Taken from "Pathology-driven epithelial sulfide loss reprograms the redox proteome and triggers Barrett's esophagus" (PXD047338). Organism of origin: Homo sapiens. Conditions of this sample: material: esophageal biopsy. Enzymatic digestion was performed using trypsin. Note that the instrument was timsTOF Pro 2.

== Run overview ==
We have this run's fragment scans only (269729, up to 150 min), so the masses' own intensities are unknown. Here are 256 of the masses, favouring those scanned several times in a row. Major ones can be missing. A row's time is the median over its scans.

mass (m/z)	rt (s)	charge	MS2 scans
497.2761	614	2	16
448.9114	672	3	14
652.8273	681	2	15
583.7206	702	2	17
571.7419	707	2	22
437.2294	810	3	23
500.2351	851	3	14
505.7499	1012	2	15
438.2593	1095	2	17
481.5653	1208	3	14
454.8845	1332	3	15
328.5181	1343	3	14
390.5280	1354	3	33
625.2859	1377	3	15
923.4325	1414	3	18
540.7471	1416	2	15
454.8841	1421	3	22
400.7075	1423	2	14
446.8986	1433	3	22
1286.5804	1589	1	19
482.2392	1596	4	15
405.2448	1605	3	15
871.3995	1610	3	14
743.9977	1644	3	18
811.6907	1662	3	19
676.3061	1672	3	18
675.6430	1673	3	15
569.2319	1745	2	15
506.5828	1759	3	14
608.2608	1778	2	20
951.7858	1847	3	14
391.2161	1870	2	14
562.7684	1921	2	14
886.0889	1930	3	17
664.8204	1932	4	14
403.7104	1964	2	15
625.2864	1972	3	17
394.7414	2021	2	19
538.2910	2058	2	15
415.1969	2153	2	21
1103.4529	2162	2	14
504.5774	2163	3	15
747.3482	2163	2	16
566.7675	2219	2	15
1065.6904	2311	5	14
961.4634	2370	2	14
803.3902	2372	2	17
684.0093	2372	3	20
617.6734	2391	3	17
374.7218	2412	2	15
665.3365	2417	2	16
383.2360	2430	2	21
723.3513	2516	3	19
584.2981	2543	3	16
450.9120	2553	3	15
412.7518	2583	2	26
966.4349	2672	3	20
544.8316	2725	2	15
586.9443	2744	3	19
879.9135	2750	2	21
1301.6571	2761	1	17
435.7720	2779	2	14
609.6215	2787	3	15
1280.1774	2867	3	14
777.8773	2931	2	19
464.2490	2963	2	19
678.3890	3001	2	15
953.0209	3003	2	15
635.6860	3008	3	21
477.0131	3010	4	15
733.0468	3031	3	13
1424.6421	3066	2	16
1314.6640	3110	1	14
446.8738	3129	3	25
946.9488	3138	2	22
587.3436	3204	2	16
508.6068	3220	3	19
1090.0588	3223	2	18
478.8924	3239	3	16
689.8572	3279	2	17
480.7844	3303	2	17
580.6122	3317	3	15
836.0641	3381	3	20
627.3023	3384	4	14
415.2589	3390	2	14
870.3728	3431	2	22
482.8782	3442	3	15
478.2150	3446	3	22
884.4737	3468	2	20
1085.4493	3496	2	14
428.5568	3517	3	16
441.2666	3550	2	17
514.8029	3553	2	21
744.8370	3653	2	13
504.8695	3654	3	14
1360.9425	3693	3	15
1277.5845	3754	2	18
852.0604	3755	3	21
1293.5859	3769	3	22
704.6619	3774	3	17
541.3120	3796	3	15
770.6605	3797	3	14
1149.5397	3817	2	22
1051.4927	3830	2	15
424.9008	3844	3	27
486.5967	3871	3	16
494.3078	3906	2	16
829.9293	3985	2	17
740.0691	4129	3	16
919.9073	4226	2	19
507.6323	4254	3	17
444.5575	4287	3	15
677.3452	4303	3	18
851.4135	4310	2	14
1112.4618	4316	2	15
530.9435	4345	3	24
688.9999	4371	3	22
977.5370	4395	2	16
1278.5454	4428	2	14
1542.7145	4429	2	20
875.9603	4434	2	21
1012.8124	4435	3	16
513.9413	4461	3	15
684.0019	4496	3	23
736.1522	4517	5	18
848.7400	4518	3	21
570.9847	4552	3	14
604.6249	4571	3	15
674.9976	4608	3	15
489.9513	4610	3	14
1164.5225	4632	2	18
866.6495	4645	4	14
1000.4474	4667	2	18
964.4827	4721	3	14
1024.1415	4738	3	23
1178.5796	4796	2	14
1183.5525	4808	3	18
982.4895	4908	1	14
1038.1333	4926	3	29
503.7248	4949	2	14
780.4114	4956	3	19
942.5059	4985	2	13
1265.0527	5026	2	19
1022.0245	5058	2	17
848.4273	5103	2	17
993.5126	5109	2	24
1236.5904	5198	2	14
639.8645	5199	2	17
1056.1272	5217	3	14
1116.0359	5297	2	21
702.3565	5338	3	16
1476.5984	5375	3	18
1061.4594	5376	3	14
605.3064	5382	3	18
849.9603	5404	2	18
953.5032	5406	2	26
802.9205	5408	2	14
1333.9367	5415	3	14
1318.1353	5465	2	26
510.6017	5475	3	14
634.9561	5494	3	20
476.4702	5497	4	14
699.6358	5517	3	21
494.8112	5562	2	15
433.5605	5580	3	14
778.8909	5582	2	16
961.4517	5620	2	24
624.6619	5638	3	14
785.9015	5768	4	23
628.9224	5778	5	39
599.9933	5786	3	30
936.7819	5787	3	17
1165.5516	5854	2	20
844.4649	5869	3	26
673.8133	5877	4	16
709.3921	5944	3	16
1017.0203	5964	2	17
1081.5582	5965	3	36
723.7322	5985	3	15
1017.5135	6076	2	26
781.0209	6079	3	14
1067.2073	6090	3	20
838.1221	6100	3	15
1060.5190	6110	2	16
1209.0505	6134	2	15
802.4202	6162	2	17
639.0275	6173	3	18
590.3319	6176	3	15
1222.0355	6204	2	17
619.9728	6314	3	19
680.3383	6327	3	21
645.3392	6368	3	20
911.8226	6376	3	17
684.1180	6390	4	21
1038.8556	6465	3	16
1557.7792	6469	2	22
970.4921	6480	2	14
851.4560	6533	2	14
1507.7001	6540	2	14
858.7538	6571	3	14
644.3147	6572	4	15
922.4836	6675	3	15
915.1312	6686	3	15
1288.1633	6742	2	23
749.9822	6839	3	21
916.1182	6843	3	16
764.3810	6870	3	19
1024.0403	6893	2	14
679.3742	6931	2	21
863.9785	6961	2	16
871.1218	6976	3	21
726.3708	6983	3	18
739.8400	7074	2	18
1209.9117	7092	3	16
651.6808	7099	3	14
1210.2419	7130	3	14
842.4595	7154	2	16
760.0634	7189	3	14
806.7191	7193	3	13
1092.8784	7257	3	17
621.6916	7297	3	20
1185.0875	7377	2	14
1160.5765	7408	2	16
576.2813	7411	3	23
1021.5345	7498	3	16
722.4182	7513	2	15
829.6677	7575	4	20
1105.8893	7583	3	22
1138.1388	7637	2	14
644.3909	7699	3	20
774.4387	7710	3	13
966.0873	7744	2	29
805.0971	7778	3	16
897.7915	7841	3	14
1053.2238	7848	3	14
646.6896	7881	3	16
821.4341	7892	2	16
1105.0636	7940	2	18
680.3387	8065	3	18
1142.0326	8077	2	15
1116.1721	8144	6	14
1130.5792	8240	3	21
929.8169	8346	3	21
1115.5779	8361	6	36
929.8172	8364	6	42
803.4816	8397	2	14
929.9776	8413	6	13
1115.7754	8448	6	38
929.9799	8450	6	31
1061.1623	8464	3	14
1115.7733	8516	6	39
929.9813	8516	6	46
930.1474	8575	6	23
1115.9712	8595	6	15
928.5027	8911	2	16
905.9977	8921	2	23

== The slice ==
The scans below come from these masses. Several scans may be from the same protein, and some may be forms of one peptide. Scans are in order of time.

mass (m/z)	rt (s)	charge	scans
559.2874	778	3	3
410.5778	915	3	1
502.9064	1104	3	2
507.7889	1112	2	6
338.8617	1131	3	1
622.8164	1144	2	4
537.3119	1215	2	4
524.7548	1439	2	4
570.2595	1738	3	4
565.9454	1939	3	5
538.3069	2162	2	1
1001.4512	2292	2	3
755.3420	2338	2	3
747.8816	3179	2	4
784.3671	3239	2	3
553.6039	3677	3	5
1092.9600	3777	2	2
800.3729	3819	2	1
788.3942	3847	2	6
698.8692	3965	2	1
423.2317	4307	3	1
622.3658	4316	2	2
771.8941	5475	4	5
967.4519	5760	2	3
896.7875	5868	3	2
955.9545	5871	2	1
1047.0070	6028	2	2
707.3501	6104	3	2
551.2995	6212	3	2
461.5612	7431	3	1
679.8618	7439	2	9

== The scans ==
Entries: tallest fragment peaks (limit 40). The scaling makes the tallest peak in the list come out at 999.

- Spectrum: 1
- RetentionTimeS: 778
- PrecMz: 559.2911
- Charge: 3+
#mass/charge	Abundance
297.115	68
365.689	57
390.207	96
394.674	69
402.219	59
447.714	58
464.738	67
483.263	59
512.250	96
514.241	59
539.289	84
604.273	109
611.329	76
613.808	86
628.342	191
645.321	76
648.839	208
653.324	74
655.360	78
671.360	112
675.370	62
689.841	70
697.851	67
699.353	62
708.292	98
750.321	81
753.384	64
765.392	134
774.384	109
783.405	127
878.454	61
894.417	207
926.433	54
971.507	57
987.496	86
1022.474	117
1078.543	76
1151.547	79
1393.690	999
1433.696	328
Peak annotations: y5 628.342, y6 765.392, y9 1078.543, y12 1393.690, b7 655.360, b8 783.405, y4-NH3 483.263
Suggested sequence: GPKPAFGQQHQQQPK
Estimated probability: 0.90
Protein: YLP motif-containing protein 1 (YLPM1, P49750)

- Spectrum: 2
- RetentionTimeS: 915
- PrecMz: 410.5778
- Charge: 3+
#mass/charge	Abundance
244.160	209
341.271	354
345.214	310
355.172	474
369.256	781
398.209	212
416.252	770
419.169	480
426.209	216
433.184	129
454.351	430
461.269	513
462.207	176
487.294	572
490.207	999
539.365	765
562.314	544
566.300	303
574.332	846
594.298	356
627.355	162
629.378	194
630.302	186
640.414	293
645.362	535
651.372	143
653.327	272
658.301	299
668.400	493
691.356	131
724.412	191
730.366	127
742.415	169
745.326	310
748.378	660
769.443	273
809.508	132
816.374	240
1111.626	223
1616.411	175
Peak annotations: y4 461.269, y5 562.314, y6 691.356, y7 748.378, b3 369.256, b5 539.365, b6 668.400, b7 769.443, y7-H2O 730.366, b6-NH3 651.372, a3 341.271
Suggested sequence: RVLLGETGKEK
Estimated probability: 0.99
Protein: Small ribosomal subunit protein uS17 (RPS11, P62280)
Probable second peptide in the scan: RM(ox)DAPASAAAVR (3+), giving b3 419.169, y5 487.294, b4 490.207, y7 645.362, y8 742.415, b7 745.326

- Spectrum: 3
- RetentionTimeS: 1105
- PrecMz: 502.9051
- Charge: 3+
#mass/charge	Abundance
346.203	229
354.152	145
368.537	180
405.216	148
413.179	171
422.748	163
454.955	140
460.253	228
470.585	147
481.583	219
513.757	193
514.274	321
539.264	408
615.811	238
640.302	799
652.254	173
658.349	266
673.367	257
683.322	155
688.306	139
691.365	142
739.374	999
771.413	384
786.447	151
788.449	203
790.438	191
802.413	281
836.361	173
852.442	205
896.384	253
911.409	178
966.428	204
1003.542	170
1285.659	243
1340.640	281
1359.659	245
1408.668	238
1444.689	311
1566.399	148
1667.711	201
Peak annotations: y3 346.203, y4 460.253, y7 673.367, y8 802.413, y11++ 615.811, y12 1359.659
Suggested sequence: M(ox)EWNKEAAANAQK
Estimated probability: 0.90
Protein: Cysteine-rich secretory protein 3 (CRISP3, P54108)

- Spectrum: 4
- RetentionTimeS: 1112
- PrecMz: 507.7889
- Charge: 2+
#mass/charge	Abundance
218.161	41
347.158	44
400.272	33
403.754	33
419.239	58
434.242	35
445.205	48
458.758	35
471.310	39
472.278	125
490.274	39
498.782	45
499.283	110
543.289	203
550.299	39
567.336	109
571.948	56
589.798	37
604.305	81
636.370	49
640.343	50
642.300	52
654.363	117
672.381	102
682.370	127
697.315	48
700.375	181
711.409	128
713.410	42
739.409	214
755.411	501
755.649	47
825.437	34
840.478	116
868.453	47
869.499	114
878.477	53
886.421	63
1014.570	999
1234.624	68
Peak annotations: y5 499.283, b3 419.239, b6 700.375, b8 868.453, b6-H2O 682.370, a6 672.381, a8 840.478, p-H2O++ 498.782, p 1014.570
Suggested sequence: VRYPPSPAK
Estimated probability: 0.90
Protein: Aldehyde dehydrogenase, dimeric NADP-preferring (ALDH3A1, P30838)

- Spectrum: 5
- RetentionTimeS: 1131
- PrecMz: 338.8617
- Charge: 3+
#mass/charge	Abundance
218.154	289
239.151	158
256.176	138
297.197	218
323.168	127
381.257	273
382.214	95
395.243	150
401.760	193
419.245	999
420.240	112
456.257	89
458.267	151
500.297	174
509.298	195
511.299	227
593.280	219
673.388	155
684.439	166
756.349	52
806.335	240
Peak annotations: y2 218.154, b2 256.176, b3 419.245, b2-NH3 239.151
Suggested sequence: VRYPPSPAK
Estimated probability: 0.90
Protein: Aldehyde dehydrogenase, dimeric NADP-preferring (ALDH3A1, P30838)

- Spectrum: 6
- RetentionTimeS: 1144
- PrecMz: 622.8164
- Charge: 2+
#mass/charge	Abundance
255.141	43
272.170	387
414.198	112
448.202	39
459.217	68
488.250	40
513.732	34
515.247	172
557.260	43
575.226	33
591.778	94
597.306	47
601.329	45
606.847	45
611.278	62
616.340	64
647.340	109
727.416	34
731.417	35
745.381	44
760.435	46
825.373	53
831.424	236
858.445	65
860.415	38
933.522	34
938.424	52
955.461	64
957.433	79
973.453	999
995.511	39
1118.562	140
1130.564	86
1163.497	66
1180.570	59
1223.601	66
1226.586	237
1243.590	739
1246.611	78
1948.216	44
Peak annotations: y2 272.170, y4 488.250, y5 616.340, y7 831.424, b4 414.198, b5 515.247, b8 858.445, b9 973.453, y2-NH3 255.141, b6-H2O 611.278, b9-H2O 955.461, int. NKTD 459.217
Suggested sequence: (ac)-ASNVTNKTDPR
Estimated probability: 0.99
Protein: Heterogeneous nuclear ribonucleoproteins C1/C2 (HNRNPC, P07910)

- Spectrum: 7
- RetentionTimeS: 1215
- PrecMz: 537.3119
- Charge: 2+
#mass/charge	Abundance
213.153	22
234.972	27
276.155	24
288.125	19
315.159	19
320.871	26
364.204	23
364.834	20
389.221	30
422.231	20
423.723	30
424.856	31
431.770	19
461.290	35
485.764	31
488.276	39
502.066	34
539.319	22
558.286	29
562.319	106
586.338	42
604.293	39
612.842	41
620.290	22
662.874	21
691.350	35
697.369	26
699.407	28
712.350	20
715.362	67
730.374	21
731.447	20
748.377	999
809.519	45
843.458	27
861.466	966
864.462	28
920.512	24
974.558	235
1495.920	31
Relative to scan 2, the neutral mass is about 156.10 Da lighter. The peaks in common include scan 2's y5, y6 and y7.
Peak annotations: y2 276.155, y5 562.319, y6 691.350, y7 748.377, y8 861.466, y9 974.558, y7-H2O 730.374, y8-H2O 843.458, y8-H2O++ 422.231
Suggested sequence: VLLGETGKEK
Estimated probability: 0.99
Protein: Small ribosomal subunit protein uS17 (RPS11, P62280)

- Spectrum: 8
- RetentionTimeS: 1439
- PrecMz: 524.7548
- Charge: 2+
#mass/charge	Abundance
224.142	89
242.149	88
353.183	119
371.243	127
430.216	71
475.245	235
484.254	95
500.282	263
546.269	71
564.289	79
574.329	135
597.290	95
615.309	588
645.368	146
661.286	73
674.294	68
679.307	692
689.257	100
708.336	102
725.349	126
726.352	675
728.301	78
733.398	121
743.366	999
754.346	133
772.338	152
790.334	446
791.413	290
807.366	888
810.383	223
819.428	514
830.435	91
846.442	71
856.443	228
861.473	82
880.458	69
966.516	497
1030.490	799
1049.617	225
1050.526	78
Peak annotations: y4 564.289, y5 679.307, y6 807.366, b2 242.149, y3-CH4SO 371.243, y4-CH4SO 500.282, y4-H2O 546.269, y5-CH4SO 615.309, y5-H2O 661.286, y6-CH4SO 743.366, y6-NH3 790.334, b2-H2O 224.142, b3-NH3 353.183
Suggested sequence: QLQDEM(ox)LR
Estimated probability: 0.90
Protein: Prelamin-A/C (LMNA, P02545)

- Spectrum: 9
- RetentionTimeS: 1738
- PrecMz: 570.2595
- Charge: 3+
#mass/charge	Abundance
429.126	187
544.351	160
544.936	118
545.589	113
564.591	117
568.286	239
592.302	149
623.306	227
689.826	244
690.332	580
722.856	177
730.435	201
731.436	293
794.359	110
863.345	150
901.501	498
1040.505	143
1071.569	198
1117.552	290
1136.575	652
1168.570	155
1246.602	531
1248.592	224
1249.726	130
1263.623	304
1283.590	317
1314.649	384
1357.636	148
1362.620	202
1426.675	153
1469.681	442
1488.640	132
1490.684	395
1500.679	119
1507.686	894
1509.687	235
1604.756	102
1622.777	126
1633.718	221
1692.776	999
Peak annotations: y4 544.351, y5 730.435, y7 901.501, y9++ 568.286, y10 1263.623, y11++ 689.826, y12 1507.686, y9-CH4SO 1071.569, y9-H2O 1117.552, y10-NH3 1246.602, y10-H2O++ 623.306, y11-CH4SO 1314.649, y12-NH3 1490.684, b4-NH3 429.126, p-NH3+++ 564.591
Suggested sequence: SNEDQSM(ox)GNWQIKR
Estimated probability: 0.99
Protein: Prelamin-A/C (LMNA, P02545)

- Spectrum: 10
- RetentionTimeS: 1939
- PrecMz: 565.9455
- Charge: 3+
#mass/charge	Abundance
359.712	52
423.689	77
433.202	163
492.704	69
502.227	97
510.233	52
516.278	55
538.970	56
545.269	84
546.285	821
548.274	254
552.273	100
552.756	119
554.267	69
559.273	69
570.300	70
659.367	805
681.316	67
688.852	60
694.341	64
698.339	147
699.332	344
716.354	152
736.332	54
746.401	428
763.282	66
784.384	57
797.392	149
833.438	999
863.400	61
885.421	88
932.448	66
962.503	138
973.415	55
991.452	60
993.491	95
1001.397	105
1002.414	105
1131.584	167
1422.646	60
Peak annotations: y3 433.202, y4 546.285, y5 659.367, y6 746.401, y7 833.438, y14++ 784.384, b5 516.278, b7 716.354, b8 863.400, y13-NH3 1422.646, b7-H2O 698.339, b7-NH3 699.332, b8-NH3++ 423.689, b10-H2O++ 510.233
Suggested sequence: QKTGTAEM(ox)SSILEER
Estimated probability: 0.99
Protein: ATP synthase F(1) complex subunit alpha, mitochondrial (ATP5F1A, P25705)

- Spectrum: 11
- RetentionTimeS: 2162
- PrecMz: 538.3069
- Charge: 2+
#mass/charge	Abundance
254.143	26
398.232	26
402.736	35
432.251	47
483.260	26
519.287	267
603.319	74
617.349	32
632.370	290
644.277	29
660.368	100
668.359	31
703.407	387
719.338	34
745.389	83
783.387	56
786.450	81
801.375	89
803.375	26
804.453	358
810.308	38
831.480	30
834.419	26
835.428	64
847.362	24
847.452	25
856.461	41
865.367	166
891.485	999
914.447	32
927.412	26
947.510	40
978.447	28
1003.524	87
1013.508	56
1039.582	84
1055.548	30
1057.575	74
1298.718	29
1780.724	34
Peak annotations: y3 432.251, y4 519.287, y5 632.370, y6 703.407, y7 804.453, y8 891.485, y7-H2O 786.450
Suggested sequence: ALSTALSEKR
Estimated probability: 0.99
Protein: Prelamin-A/C (LMNA, P02545)

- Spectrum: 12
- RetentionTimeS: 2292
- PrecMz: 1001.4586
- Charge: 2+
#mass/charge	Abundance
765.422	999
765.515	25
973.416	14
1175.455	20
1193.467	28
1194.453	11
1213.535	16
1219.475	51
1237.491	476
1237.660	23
Peak annotations: none
Suggested sequence: unknown

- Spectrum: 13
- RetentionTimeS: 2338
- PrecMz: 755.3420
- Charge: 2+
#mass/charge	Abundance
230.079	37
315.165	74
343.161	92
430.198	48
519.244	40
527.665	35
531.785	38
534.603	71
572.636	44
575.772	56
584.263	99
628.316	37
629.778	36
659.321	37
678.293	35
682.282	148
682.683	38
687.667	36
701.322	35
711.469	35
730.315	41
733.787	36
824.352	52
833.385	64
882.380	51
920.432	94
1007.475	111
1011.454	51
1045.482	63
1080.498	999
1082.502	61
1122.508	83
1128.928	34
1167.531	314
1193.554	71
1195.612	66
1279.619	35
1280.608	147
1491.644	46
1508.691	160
Peak annotations: y5 519.244, y6 682.282, y10 1080.498, y11 1167.531, y11++ 584.263, y12 1280.608, b2 230.079, b3 343.161, b4 430.198, a3 315.165
Suggested sequence: NDLSPTTVM(diox)SEGAR
Estimated probability: 0.40
Protein: Flavin reductase (NADPH) (BLVRB, P30043), if the peptide is right

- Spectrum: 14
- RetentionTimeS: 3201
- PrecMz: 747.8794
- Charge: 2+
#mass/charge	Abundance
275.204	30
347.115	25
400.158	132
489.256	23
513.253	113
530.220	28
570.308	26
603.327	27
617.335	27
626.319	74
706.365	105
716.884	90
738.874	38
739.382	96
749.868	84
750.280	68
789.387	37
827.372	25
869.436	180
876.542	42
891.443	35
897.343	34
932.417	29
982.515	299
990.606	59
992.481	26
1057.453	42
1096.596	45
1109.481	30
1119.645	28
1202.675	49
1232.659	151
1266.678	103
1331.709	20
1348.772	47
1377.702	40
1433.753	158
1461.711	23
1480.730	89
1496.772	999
Peak annotations: y8 706.365, y9 869.436, y10 982.515, y12 1232.659, b3 400.158, b4 513.253, b5 626.319, b6 789.387, p-H2O++ 738.874, p-NH3++ 739.382
Suggested sequence: FDHILYTGSTGVGK
Estimated probability: 0.90
Protein: Aldehyde dehydrogenase, dimeric NADP-preferring (ALDH3A1, P30838)

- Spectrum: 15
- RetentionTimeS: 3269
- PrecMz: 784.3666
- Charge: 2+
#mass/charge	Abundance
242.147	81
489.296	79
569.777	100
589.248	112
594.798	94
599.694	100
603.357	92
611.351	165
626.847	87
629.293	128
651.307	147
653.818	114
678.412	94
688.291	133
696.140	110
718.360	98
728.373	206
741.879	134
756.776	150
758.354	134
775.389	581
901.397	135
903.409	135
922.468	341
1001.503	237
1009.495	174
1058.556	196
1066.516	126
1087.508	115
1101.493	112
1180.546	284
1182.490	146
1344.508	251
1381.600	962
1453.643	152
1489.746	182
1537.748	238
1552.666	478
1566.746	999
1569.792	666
Peak annotations: y5 603.357, y6 718.360, y7 775.389, y8 922.468, y9 1009.495, y10 1066.516, y12 1180.546, y7-NH3 758.354
Suggested sequence: SVGGSGGGSFGDN(deam)LVTR
Estimated probability: 0.90
Protein: Prelamin-A/C (LMNA, P02545)

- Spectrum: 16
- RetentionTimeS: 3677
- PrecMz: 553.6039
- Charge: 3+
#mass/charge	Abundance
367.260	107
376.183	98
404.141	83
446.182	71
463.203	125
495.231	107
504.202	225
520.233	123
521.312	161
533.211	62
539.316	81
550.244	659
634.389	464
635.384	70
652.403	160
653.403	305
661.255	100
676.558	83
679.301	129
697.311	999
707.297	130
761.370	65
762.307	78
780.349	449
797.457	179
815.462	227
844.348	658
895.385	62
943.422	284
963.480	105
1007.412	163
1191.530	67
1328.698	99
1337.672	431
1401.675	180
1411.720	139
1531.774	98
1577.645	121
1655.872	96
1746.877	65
Peak annotations: y3 376.183, y5 550.244, y6 697.311, y7 844.348, y8 1007.412, y8++ 504.202, y10 1191.530, y12 1401.675, b5 539.316, b6 652.403, b7 815.462, y4-NH3 446.182, y5-NH3 533.211, y6-H2O 679.301, y7-CH4SO 780.349, y12-CH4SO 1337.672, b5-H2O 521.312, b6-H2O 634.389, b7-H2O 797.457, int. SSND 404.141
Suggested sequence: EKPLALYM(ox)FSSNDK
Estimated probability: 0.99
Protein: Aldehyde dehydrogenase, dimeric NADP-preferring (ALDH3A1, P30838)

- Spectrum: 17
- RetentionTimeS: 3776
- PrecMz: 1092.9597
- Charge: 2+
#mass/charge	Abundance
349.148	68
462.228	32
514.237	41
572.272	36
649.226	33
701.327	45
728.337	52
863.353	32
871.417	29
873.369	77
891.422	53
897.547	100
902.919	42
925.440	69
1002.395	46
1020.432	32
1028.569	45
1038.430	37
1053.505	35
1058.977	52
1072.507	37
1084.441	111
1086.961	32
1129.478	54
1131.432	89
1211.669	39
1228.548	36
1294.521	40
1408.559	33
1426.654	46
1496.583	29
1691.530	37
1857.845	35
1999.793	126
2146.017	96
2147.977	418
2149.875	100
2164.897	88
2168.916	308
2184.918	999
Peak annotations: y4 572.272, y5 701.327, y7 873.369, y8 1002.395, y9 1131.432, y10 1294.521, y11 1408.559, y16 1999.793, b3 349.148, b4 462.228, p-NH3++ 1084.441
Suggested sequence: NAYLNNSNYEEGDEYFDK
Estimated probability: 0.99
Protein: Isoform 2 of Solute carrier family 12 member 6 (SLC12A6, Q9UHW9-2) (or a close relative)

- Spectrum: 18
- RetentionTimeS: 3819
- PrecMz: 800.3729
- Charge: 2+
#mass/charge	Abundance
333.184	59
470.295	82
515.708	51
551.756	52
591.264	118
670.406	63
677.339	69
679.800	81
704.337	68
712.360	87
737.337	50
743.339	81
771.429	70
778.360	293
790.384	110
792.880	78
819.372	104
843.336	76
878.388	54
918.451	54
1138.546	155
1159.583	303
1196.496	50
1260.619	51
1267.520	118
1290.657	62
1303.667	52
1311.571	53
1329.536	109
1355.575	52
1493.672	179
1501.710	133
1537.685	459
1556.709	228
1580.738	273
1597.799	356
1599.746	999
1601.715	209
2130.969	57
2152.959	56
Peak annotations: y3 333.184, y5 591.264, y7 819.372, y8 918.451, y13-H2O 1355.575, b9-H2O 878.388, p 1599.746
Suggested sequence: ILGADTSVDLEETGR + an aluminium ion in place of three protons (+23.958 Da) (site open)
Estimated probability: 0.40
Protein: ATP synthase F(1) complex subunit alpha, mitochondrial (ATP5F1A, P25705), if the peptide is right

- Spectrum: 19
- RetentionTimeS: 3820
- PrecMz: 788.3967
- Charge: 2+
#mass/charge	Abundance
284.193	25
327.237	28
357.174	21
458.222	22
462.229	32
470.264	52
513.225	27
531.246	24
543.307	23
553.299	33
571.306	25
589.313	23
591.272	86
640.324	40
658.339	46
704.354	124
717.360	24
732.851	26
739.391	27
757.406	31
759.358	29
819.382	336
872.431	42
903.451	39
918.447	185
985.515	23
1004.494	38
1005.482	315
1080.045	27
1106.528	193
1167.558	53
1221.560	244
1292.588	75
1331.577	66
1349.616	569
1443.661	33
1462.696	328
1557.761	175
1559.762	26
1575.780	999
Peak annotations: y4 462.229, y5 591.272, y6 704.354, y7 819.382, y8 918.447, y9 1005.482, y10 1106.528, y11 1221.560, y12 1292.588, y13 1349.616, y14 1462.696, b3 284.193, b5 470.264, b6 571.306, b7 658.339, b8 757.406, b9 872.431, b10 985.515, b6-H2O 553.299, b7-H2O 640.324, b8-H2O 739.391, p 1575.780, int. LGAD 357.174
Suggested sequence: ILGADTSVDLEETGR
Estimated probability: 0.99
Protein: ATP synthase F(1) complex subunit alpha, mitochondrial (ATP5F1A, P25705)

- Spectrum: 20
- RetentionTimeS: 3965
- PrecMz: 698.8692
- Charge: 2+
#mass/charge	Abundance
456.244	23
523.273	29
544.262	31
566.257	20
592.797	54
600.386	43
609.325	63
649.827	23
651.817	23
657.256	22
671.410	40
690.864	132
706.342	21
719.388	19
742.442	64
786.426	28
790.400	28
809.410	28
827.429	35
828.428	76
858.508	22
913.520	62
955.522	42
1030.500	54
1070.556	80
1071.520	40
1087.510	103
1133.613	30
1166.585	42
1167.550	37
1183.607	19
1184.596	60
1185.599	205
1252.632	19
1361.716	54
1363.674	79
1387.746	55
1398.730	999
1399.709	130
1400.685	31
Peak annotations: y5 609.325, y7 827.429, y8 955.522, y9 1070.556, y10 1184.596, y10++ 592.797, y7-H2O 809.410, y10-H2O 1166.585
Suggested sequence: VLNDKFASFIDK
Estimated probability: 0.90
Protein: Keratin, type II cytoskeletal 74 (KRT74, Q7RTS7) (or a close relative), a common contaminant

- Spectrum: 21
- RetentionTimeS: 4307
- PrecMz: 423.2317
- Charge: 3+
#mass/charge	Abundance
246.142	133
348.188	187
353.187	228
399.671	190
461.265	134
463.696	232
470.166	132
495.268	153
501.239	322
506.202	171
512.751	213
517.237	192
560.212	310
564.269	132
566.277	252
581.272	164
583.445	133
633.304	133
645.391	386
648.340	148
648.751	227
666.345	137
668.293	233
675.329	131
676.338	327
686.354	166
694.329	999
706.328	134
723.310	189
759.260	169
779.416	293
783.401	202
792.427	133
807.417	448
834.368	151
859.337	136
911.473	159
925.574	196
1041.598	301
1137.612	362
Peak annotations: y3 348.188, y4 461.265, y6 645.391, y8 911.473, b6 694.329, b7 807.417, a7 779.416
Suggested sequence: LKDLEALLNSK and an aluminium ion in place of three protons (+23.958 Da), position not fixed by the fragments
Estimated probability: 0.90
Protein: Prelamin-A/C (LMNA, P02545)

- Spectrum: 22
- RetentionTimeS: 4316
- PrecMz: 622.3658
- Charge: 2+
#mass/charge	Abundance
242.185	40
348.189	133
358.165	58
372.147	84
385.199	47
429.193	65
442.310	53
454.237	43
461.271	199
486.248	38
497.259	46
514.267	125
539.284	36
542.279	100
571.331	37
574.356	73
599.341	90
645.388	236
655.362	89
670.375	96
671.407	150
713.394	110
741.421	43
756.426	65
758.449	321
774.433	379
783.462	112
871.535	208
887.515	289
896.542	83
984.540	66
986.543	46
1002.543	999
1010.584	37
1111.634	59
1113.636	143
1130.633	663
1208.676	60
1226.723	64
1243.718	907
Relative to scan 21, the neutral mass is about 23.96 Da lighter. Recurring here: that scan's y3, y4 and y6. Moved by the same mass: scan 21's b6 to 670.375, b7 to 783.462, y8 to 887.515.
Peak annotations: y3 348.189, y4 461.271, y5 574.356, y6 645.388, y7 774.433, y8 887.515, y9 1002.543, y10 1130.633, b2 242.185, b5 599.341, b6 670.375, b7 783.462, b8 896.542, b9 1010.584, y7-H2O 756.426, y9-H2O 984.540, p 1243.718, int. DLEA 429.193
Suggested sequence: LKDLEALLNSK
Estimated probability: 0.99
Protein: Prelamin-A/C (LMNA, P02545)

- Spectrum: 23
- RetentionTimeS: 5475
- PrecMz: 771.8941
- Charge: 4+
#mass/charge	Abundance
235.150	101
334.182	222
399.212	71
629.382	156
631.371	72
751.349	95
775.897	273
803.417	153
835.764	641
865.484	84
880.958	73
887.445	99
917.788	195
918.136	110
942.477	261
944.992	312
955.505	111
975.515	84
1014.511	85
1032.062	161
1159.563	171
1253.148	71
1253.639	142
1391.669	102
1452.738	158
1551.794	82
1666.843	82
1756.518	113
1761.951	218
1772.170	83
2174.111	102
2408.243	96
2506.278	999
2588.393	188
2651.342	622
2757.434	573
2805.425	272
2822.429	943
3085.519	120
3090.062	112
Peak annotations: y15++ 775.897, y17++ 880.958, y18++ 944.992, y21 2174.111, y23 2408.243, y23+++ 803.417, y24++ 1253.148, y24+++ 835.764, y26+++ 917.788, y27 2822.429, b3 334.182, b19++ 1014.511, y28-NH3++ 1452.738, b25-H2O 2651.342, b27-H2O 2805.425, y24++ iso1 1253.639
Suggested sequence: YVAVM(ox)PPHIGDQPLTGAYTVTLDGRGPSR
Estimated probability: 0.90
Protein: Flavin reductase (NADPH) (BLVRB, P30043)

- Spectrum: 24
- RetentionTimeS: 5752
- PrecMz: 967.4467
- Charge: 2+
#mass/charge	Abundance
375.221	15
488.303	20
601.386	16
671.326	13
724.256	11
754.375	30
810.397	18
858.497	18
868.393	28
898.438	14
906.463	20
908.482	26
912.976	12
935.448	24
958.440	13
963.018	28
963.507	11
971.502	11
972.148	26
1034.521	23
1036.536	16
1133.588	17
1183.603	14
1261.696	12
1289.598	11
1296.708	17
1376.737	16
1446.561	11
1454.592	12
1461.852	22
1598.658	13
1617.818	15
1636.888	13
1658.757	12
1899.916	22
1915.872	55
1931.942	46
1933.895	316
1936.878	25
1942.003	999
Peak annotations: y3 375.221, y4 488.303, y5 601.386, y7 858.497, y13 1658.757, b11 1446.561, p-H2O++ 958.440
Suggested sequence: M(ox)QQQLDEYQELLDIK with an aluminium ion in place of three protons (+23.958 Da); the site is not settled
Estimated probability: 0.40
Protein: Prelamin-A/C (LMNA, P02545), if the peptide is right

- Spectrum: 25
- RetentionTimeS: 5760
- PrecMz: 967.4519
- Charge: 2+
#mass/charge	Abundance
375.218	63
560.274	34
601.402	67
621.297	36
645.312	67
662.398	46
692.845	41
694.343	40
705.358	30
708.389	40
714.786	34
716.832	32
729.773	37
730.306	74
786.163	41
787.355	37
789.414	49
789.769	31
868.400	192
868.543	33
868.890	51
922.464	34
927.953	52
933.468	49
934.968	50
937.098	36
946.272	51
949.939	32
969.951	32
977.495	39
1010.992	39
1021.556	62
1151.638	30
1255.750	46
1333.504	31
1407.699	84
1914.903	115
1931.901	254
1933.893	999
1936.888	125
Peak annotations: y3 375.218, y5 601.402, y8 1021.556, b5 645.312, b10 1333.504, y11-H2O++ 692.845, p 1933.893
Suggested sequence: M(ox)QQQLDEYQELLDIK with an aluminium ion in place of three protons (+23.958 Da); the site is not settled
Estimated probability: 0.25
Protein: Prelamin-A/C (LMNA, P02545), if the peptide is right

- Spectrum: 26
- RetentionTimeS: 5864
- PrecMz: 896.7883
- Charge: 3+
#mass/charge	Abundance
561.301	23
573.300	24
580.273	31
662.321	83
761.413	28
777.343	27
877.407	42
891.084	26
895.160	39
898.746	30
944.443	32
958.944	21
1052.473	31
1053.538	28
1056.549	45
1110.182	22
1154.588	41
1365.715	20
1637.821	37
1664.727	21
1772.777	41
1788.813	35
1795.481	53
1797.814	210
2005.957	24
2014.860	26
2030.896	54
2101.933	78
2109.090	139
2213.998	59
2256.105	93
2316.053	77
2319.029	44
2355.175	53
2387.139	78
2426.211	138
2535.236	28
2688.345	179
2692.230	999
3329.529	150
Peak annotations: none
Suggested sequence: no confident match

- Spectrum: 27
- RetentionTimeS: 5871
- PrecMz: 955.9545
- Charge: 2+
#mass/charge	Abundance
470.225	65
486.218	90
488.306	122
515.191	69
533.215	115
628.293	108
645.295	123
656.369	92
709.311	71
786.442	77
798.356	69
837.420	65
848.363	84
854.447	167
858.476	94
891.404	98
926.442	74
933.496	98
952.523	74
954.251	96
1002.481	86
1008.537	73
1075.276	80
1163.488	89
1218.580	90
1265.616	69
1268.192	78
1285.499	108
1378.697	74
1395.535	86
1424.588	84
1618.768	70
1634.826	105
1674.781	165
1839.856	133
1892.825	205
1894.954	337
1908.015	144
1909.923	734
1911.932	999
Peak annotations: y4 488.306, y7 858.476, y10 1265.616, y11 1378.697, y13 1634.826, b5 645.295, b4-NH3 515.191
Suggested sequence: M(ox)QQQLDEYQELLDIK isolated at M+1
Estimated probability: 0.70
Alternatives: M(ox)QQQ(deam)LDEYQELLDIK (prob. 0.05)
Protein: Prelamin-A/C (LMNA, P02545), if the peptide is right

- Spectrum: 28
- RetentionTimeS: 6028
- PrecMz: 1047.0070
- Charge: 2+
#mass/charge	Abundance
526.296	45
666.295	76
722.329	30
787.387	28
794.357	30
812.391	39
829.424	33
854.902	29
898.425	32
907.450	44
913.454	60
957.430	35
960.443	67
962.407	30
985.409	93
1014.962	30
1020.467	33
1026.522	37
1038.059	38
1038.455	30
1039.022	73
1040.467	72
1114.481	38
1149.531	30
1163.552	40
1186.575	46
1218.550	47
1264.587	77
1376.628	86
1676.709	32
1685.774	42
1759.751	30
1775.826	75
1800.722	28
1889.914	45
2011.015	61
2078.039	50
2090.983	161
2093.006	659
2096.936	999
Peak annotations: y6 666.295, y7 794.357, y8 907.450, y11 1264.587, b5 526.296, b8 829.424, b11 1186.575, y17-H2O 1889.914, b8-NH3 812.391, p 2093.006
Suggested sequence: NALNIGM(ox)VEEVLQSSDETK
Estimated probability: 0.90
Protein: Ethylmalonyl-CoA decarboxylase (ECHDC1, Q9NTX5)

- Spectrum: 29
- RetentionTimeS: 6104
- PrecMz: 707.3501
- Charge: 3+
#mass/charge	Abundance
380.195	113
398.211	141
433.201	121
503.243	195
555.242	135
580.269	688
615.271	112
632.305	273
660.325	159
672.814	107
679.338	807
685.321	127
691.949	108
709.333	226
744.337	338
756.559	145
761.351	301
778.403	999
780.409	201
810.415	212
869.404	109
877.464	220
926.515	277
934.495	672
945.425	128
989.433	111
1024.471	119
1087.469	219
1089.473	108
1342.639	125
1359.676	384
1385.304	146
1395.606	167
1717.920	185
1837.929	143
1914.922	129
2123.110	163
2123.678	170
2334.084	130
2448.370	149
Peak annotations: y4 433.201, y5 580.269, y6 679.338, y7 778.403, y8 877.464, y9 934.495, y13 1359.676, b6 632.305, b7 761.351, b10 1087.469, b13 1342.639, b6-NH3 615.271
Suggested sequence: GM(ox)SLNLEPDNVGVVVFGNDK
Estimated probability: 0.90
Protein: ATP synthase F(1) complex subunit alpha, mitochondrial (ATP5F1A, P25705)

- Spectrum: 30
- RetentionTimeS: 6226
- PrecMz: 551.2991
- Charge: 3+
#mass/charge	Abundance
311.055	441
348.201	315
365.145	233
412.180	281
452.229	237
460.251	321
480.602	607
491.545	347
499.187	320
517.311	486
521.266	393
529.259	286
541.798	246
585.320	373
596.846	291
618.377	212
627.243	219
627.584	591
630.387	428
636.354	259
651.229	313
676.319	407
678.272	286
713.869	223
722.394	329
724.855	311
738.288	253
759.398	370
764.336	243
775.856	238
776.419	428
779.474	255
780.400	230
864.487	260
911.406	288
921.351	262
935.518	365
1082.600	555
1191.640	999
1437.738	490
Peak annotations: y4 517.311, y5 630.387, y7 864.487, y8 935.518, y9 1082.600, y9++ 541.798, y10-H2O++ 596.846
Suggested sequence: VLNDKFASFIDKVR
Estimated probability: 0.90
Protein: Keratin, type II cytoskeletal 74 (KRT74, Q7RTS7) (or a close relative), a common contaminant

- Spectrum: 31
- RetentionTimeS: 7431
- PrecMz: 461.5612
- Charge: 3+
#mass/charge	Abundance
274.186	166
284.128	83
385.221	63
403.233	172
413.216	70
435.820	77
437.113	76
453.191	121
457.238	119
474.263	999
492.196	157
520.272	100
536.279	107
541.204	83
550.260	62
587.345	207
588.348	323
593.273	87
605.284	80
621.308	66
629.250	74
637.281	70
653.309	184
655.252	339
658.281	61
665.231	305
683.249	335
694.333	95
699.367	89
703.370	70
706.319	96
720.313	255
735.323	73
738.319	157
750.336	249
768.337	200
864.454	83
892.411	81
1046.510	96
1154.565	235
Peak annotations: y2 274.186, y3 403.233, y4 474.263, y5 587.345, y9++ 520.272, y10 1154.565, b4 457.238, b6 683.249, y3-H2O 385.221, b6-H2O 665.231, a6 655.252, int. LD(al)SI 453.191
Suggested sequence: DLDLDSIIAEVR plus an aluminium ion in place of three protons (+23.958 Da), site not determined
Estimated probability: 0.90
Protein: Keratin, type II cytoskeletal 74 (KRT74, Q7RTS7) (or a close relative), a common contaminant

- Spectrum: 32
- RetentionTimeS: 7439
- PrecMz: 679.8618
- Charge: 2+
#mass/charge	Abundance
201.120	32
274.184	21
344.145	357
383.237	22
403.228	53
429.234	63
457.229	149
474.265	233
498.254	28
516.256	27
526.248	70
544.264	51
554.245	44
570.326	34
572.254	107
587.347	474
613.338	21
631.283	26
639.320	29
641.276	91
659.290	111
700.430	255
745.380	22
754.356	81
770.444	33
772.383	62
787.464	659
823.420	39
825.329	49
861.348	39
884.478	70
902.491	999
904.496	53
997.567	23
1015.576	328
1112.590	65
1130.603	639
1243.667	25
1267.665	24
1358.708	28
Relative to scan 31, this peptide measures about 23.95 Da lighter. The peaks in common include scan 31's b4, y2, y3, y4 and y5. Shifted by that mass: scan 31's b6 to 659.290, y10 to 1130.603.
Peak annotations: y2 274.184, y3 403.228, y4 474.265, y5 587.347, y6 700.430, y7 787.464, y8 902.491, y9 1015.576, y10 1130.603, y11 1243.667, b3 344.145, b4 457.229, b5 572.254, b6 659.290, b7 772.383, y5-NH3 570.326, y7-NH3 770.444, y8-H2O 884.478, y9-H2O 997.567, y10-H2O 1112.590, y11-H2O++ 613.338, b5-H2O 554.245, b6-H2O 641.276, b7-H2O 754.356, a2 201.120, a4 429.234, p 1358.708
Suggested sequence: DLDLDSIIAEVR
Estimated probability: 0.99
Protein: Keratin, type II cytoskeletal 74 (KRT74, Q7RTS7) (or a close relative), a common contaminant

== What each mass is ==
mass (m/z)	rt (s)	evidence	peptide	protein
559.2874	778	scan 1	GPKPAFGQQHQQQPK	YLPM1
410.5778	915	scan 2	RVLLGETGKEK	RPS11
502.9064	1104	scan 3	M(ox)EWNKEAAANAQK	CRISP3
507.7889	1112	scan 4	VRYPPSPAK	ALDH3A1
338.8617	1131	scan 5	VRYPPSPAK	ALDH3A1
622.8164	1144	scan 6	(ac)-ASNVTNKTDPR	HNRNPC
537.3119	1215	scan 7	VLLGETGKEK	RPS11
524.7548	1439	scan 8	QLQDEM(ox)LR	LMNA
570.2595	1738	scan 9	SNEDQSM(ox)GNWQIKR	LMNA
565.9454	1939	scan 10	QKTGTAEM(ox)SSILEER	ATP5F1A
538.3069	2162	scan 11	ALSTALSEKR	LMNA
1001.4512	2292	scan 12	unknown	-
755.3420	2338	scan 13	NDLSPTTVM(diox)SEGAR (only a guess)	BLVRB, if the peptide is right
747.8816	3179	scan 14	FDHILYTGSTGVGK	ALDH3A1
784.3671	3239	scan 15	SVGGSGGGSFGDN(deam)LVTR	LMNA
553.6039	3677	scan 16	EKPLALYM(ox)FSSNDK	ALDH3A1
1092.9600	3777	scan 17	NAYLNNSNYEEGDEYFDK	SLC12A6 (or a close relative)
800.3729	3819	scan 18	ILGADTSVDLEETGR plus an aluminium ion in place of three protons (+23.958 Da), site not determined (only a guess)	ATP5F1A, if the peptide is right
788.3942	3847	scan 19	ILGADTSVDLEETGR	ATP5F1A
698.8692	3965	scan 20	VLNDKFASFIDK	KRT74 (or a close relative), a contaminant
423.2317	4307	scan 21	LKDLEALLNSK with an aluminium ion in place of three protons (+23.958 Da); the site is not settled	LMNA
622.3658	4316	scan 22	LKDLEALLNSK	LMNA
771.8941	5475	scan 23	YVAVM(ox)PPHIGDQPLTGAYTVTLDGRGPSR	BLVRB
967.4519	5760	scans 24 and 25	M(ox)QQQLDEYQELLDIK plus an aluminium ion in place of three protons (+23.958 Da), site not determined (only a guess)	LMNA, if the peptide is right
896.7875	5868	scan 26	unknown	-
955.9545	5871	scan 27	M(ox)QQQLDEYQELLDIK isolated at M+1 (uncertain)	LMNA, if the peptide is right
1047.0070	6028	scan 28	NALNIGM(ox)VEEVLQSSDETK	ECHDC1
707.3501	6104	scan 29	GM(ox)SLNLEPDNVGVVVFGNDK	ATP5F1A
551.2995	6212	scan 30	VLNDKFASFIDKVR	KRT74 (or a close relative), a contaminant
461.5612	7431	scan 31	DLDLDSIIAEVR + an aluminium ion in place of three protons (+23.958 Da) (site open)	KRT74 (or a close relative), a contaminant
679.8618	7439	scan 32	DLDLDSIIAEVR	KRT74 (or a close relative), a contaminant

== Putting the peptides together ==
- Scans 2 and 7: 2 peptides of Small ribosomal subunit protein uS17 (RPS11, P62280). These scans cover residues 22-32 of its 158 residues.
- Scans 4, 5, 14 and 16: 3 peptides of Aldehyde dehydrogenase, dimeric NADP-preferring (ALDH3A1, P30838). These scans cover residues 181-194, 359-372 and 441-449 of its 453 residues.
- Scans 8, 9, 11, 15, 21 and 22: 5 peptides of Prelamin-A/C (LMNA, P02545). These scans cover residues 134-144, 147-156, 182-189, 458-471 and 628-644 of its 664 residues. Scans 24, 25 and 27 may belong here too.
- Scans 10, 19 and 29: 3 peptides of ATP synthase F(1) complex subunit alpha, mitochondrial (ATP5F1A, P25705). These scans cover residues 44-73 and 104-123 of its 553 residues. Scan 18 may belong here too.
- Scans 20, 30, 31 and 32: 3 peptides of Keratin, type II cytoskeletal 74 (KRT74, Q7RTS7), a common contaminant. These scans cover residues 146-159 and 304-315 of its 529 residues. 1 of the peptides could also come from a close relative.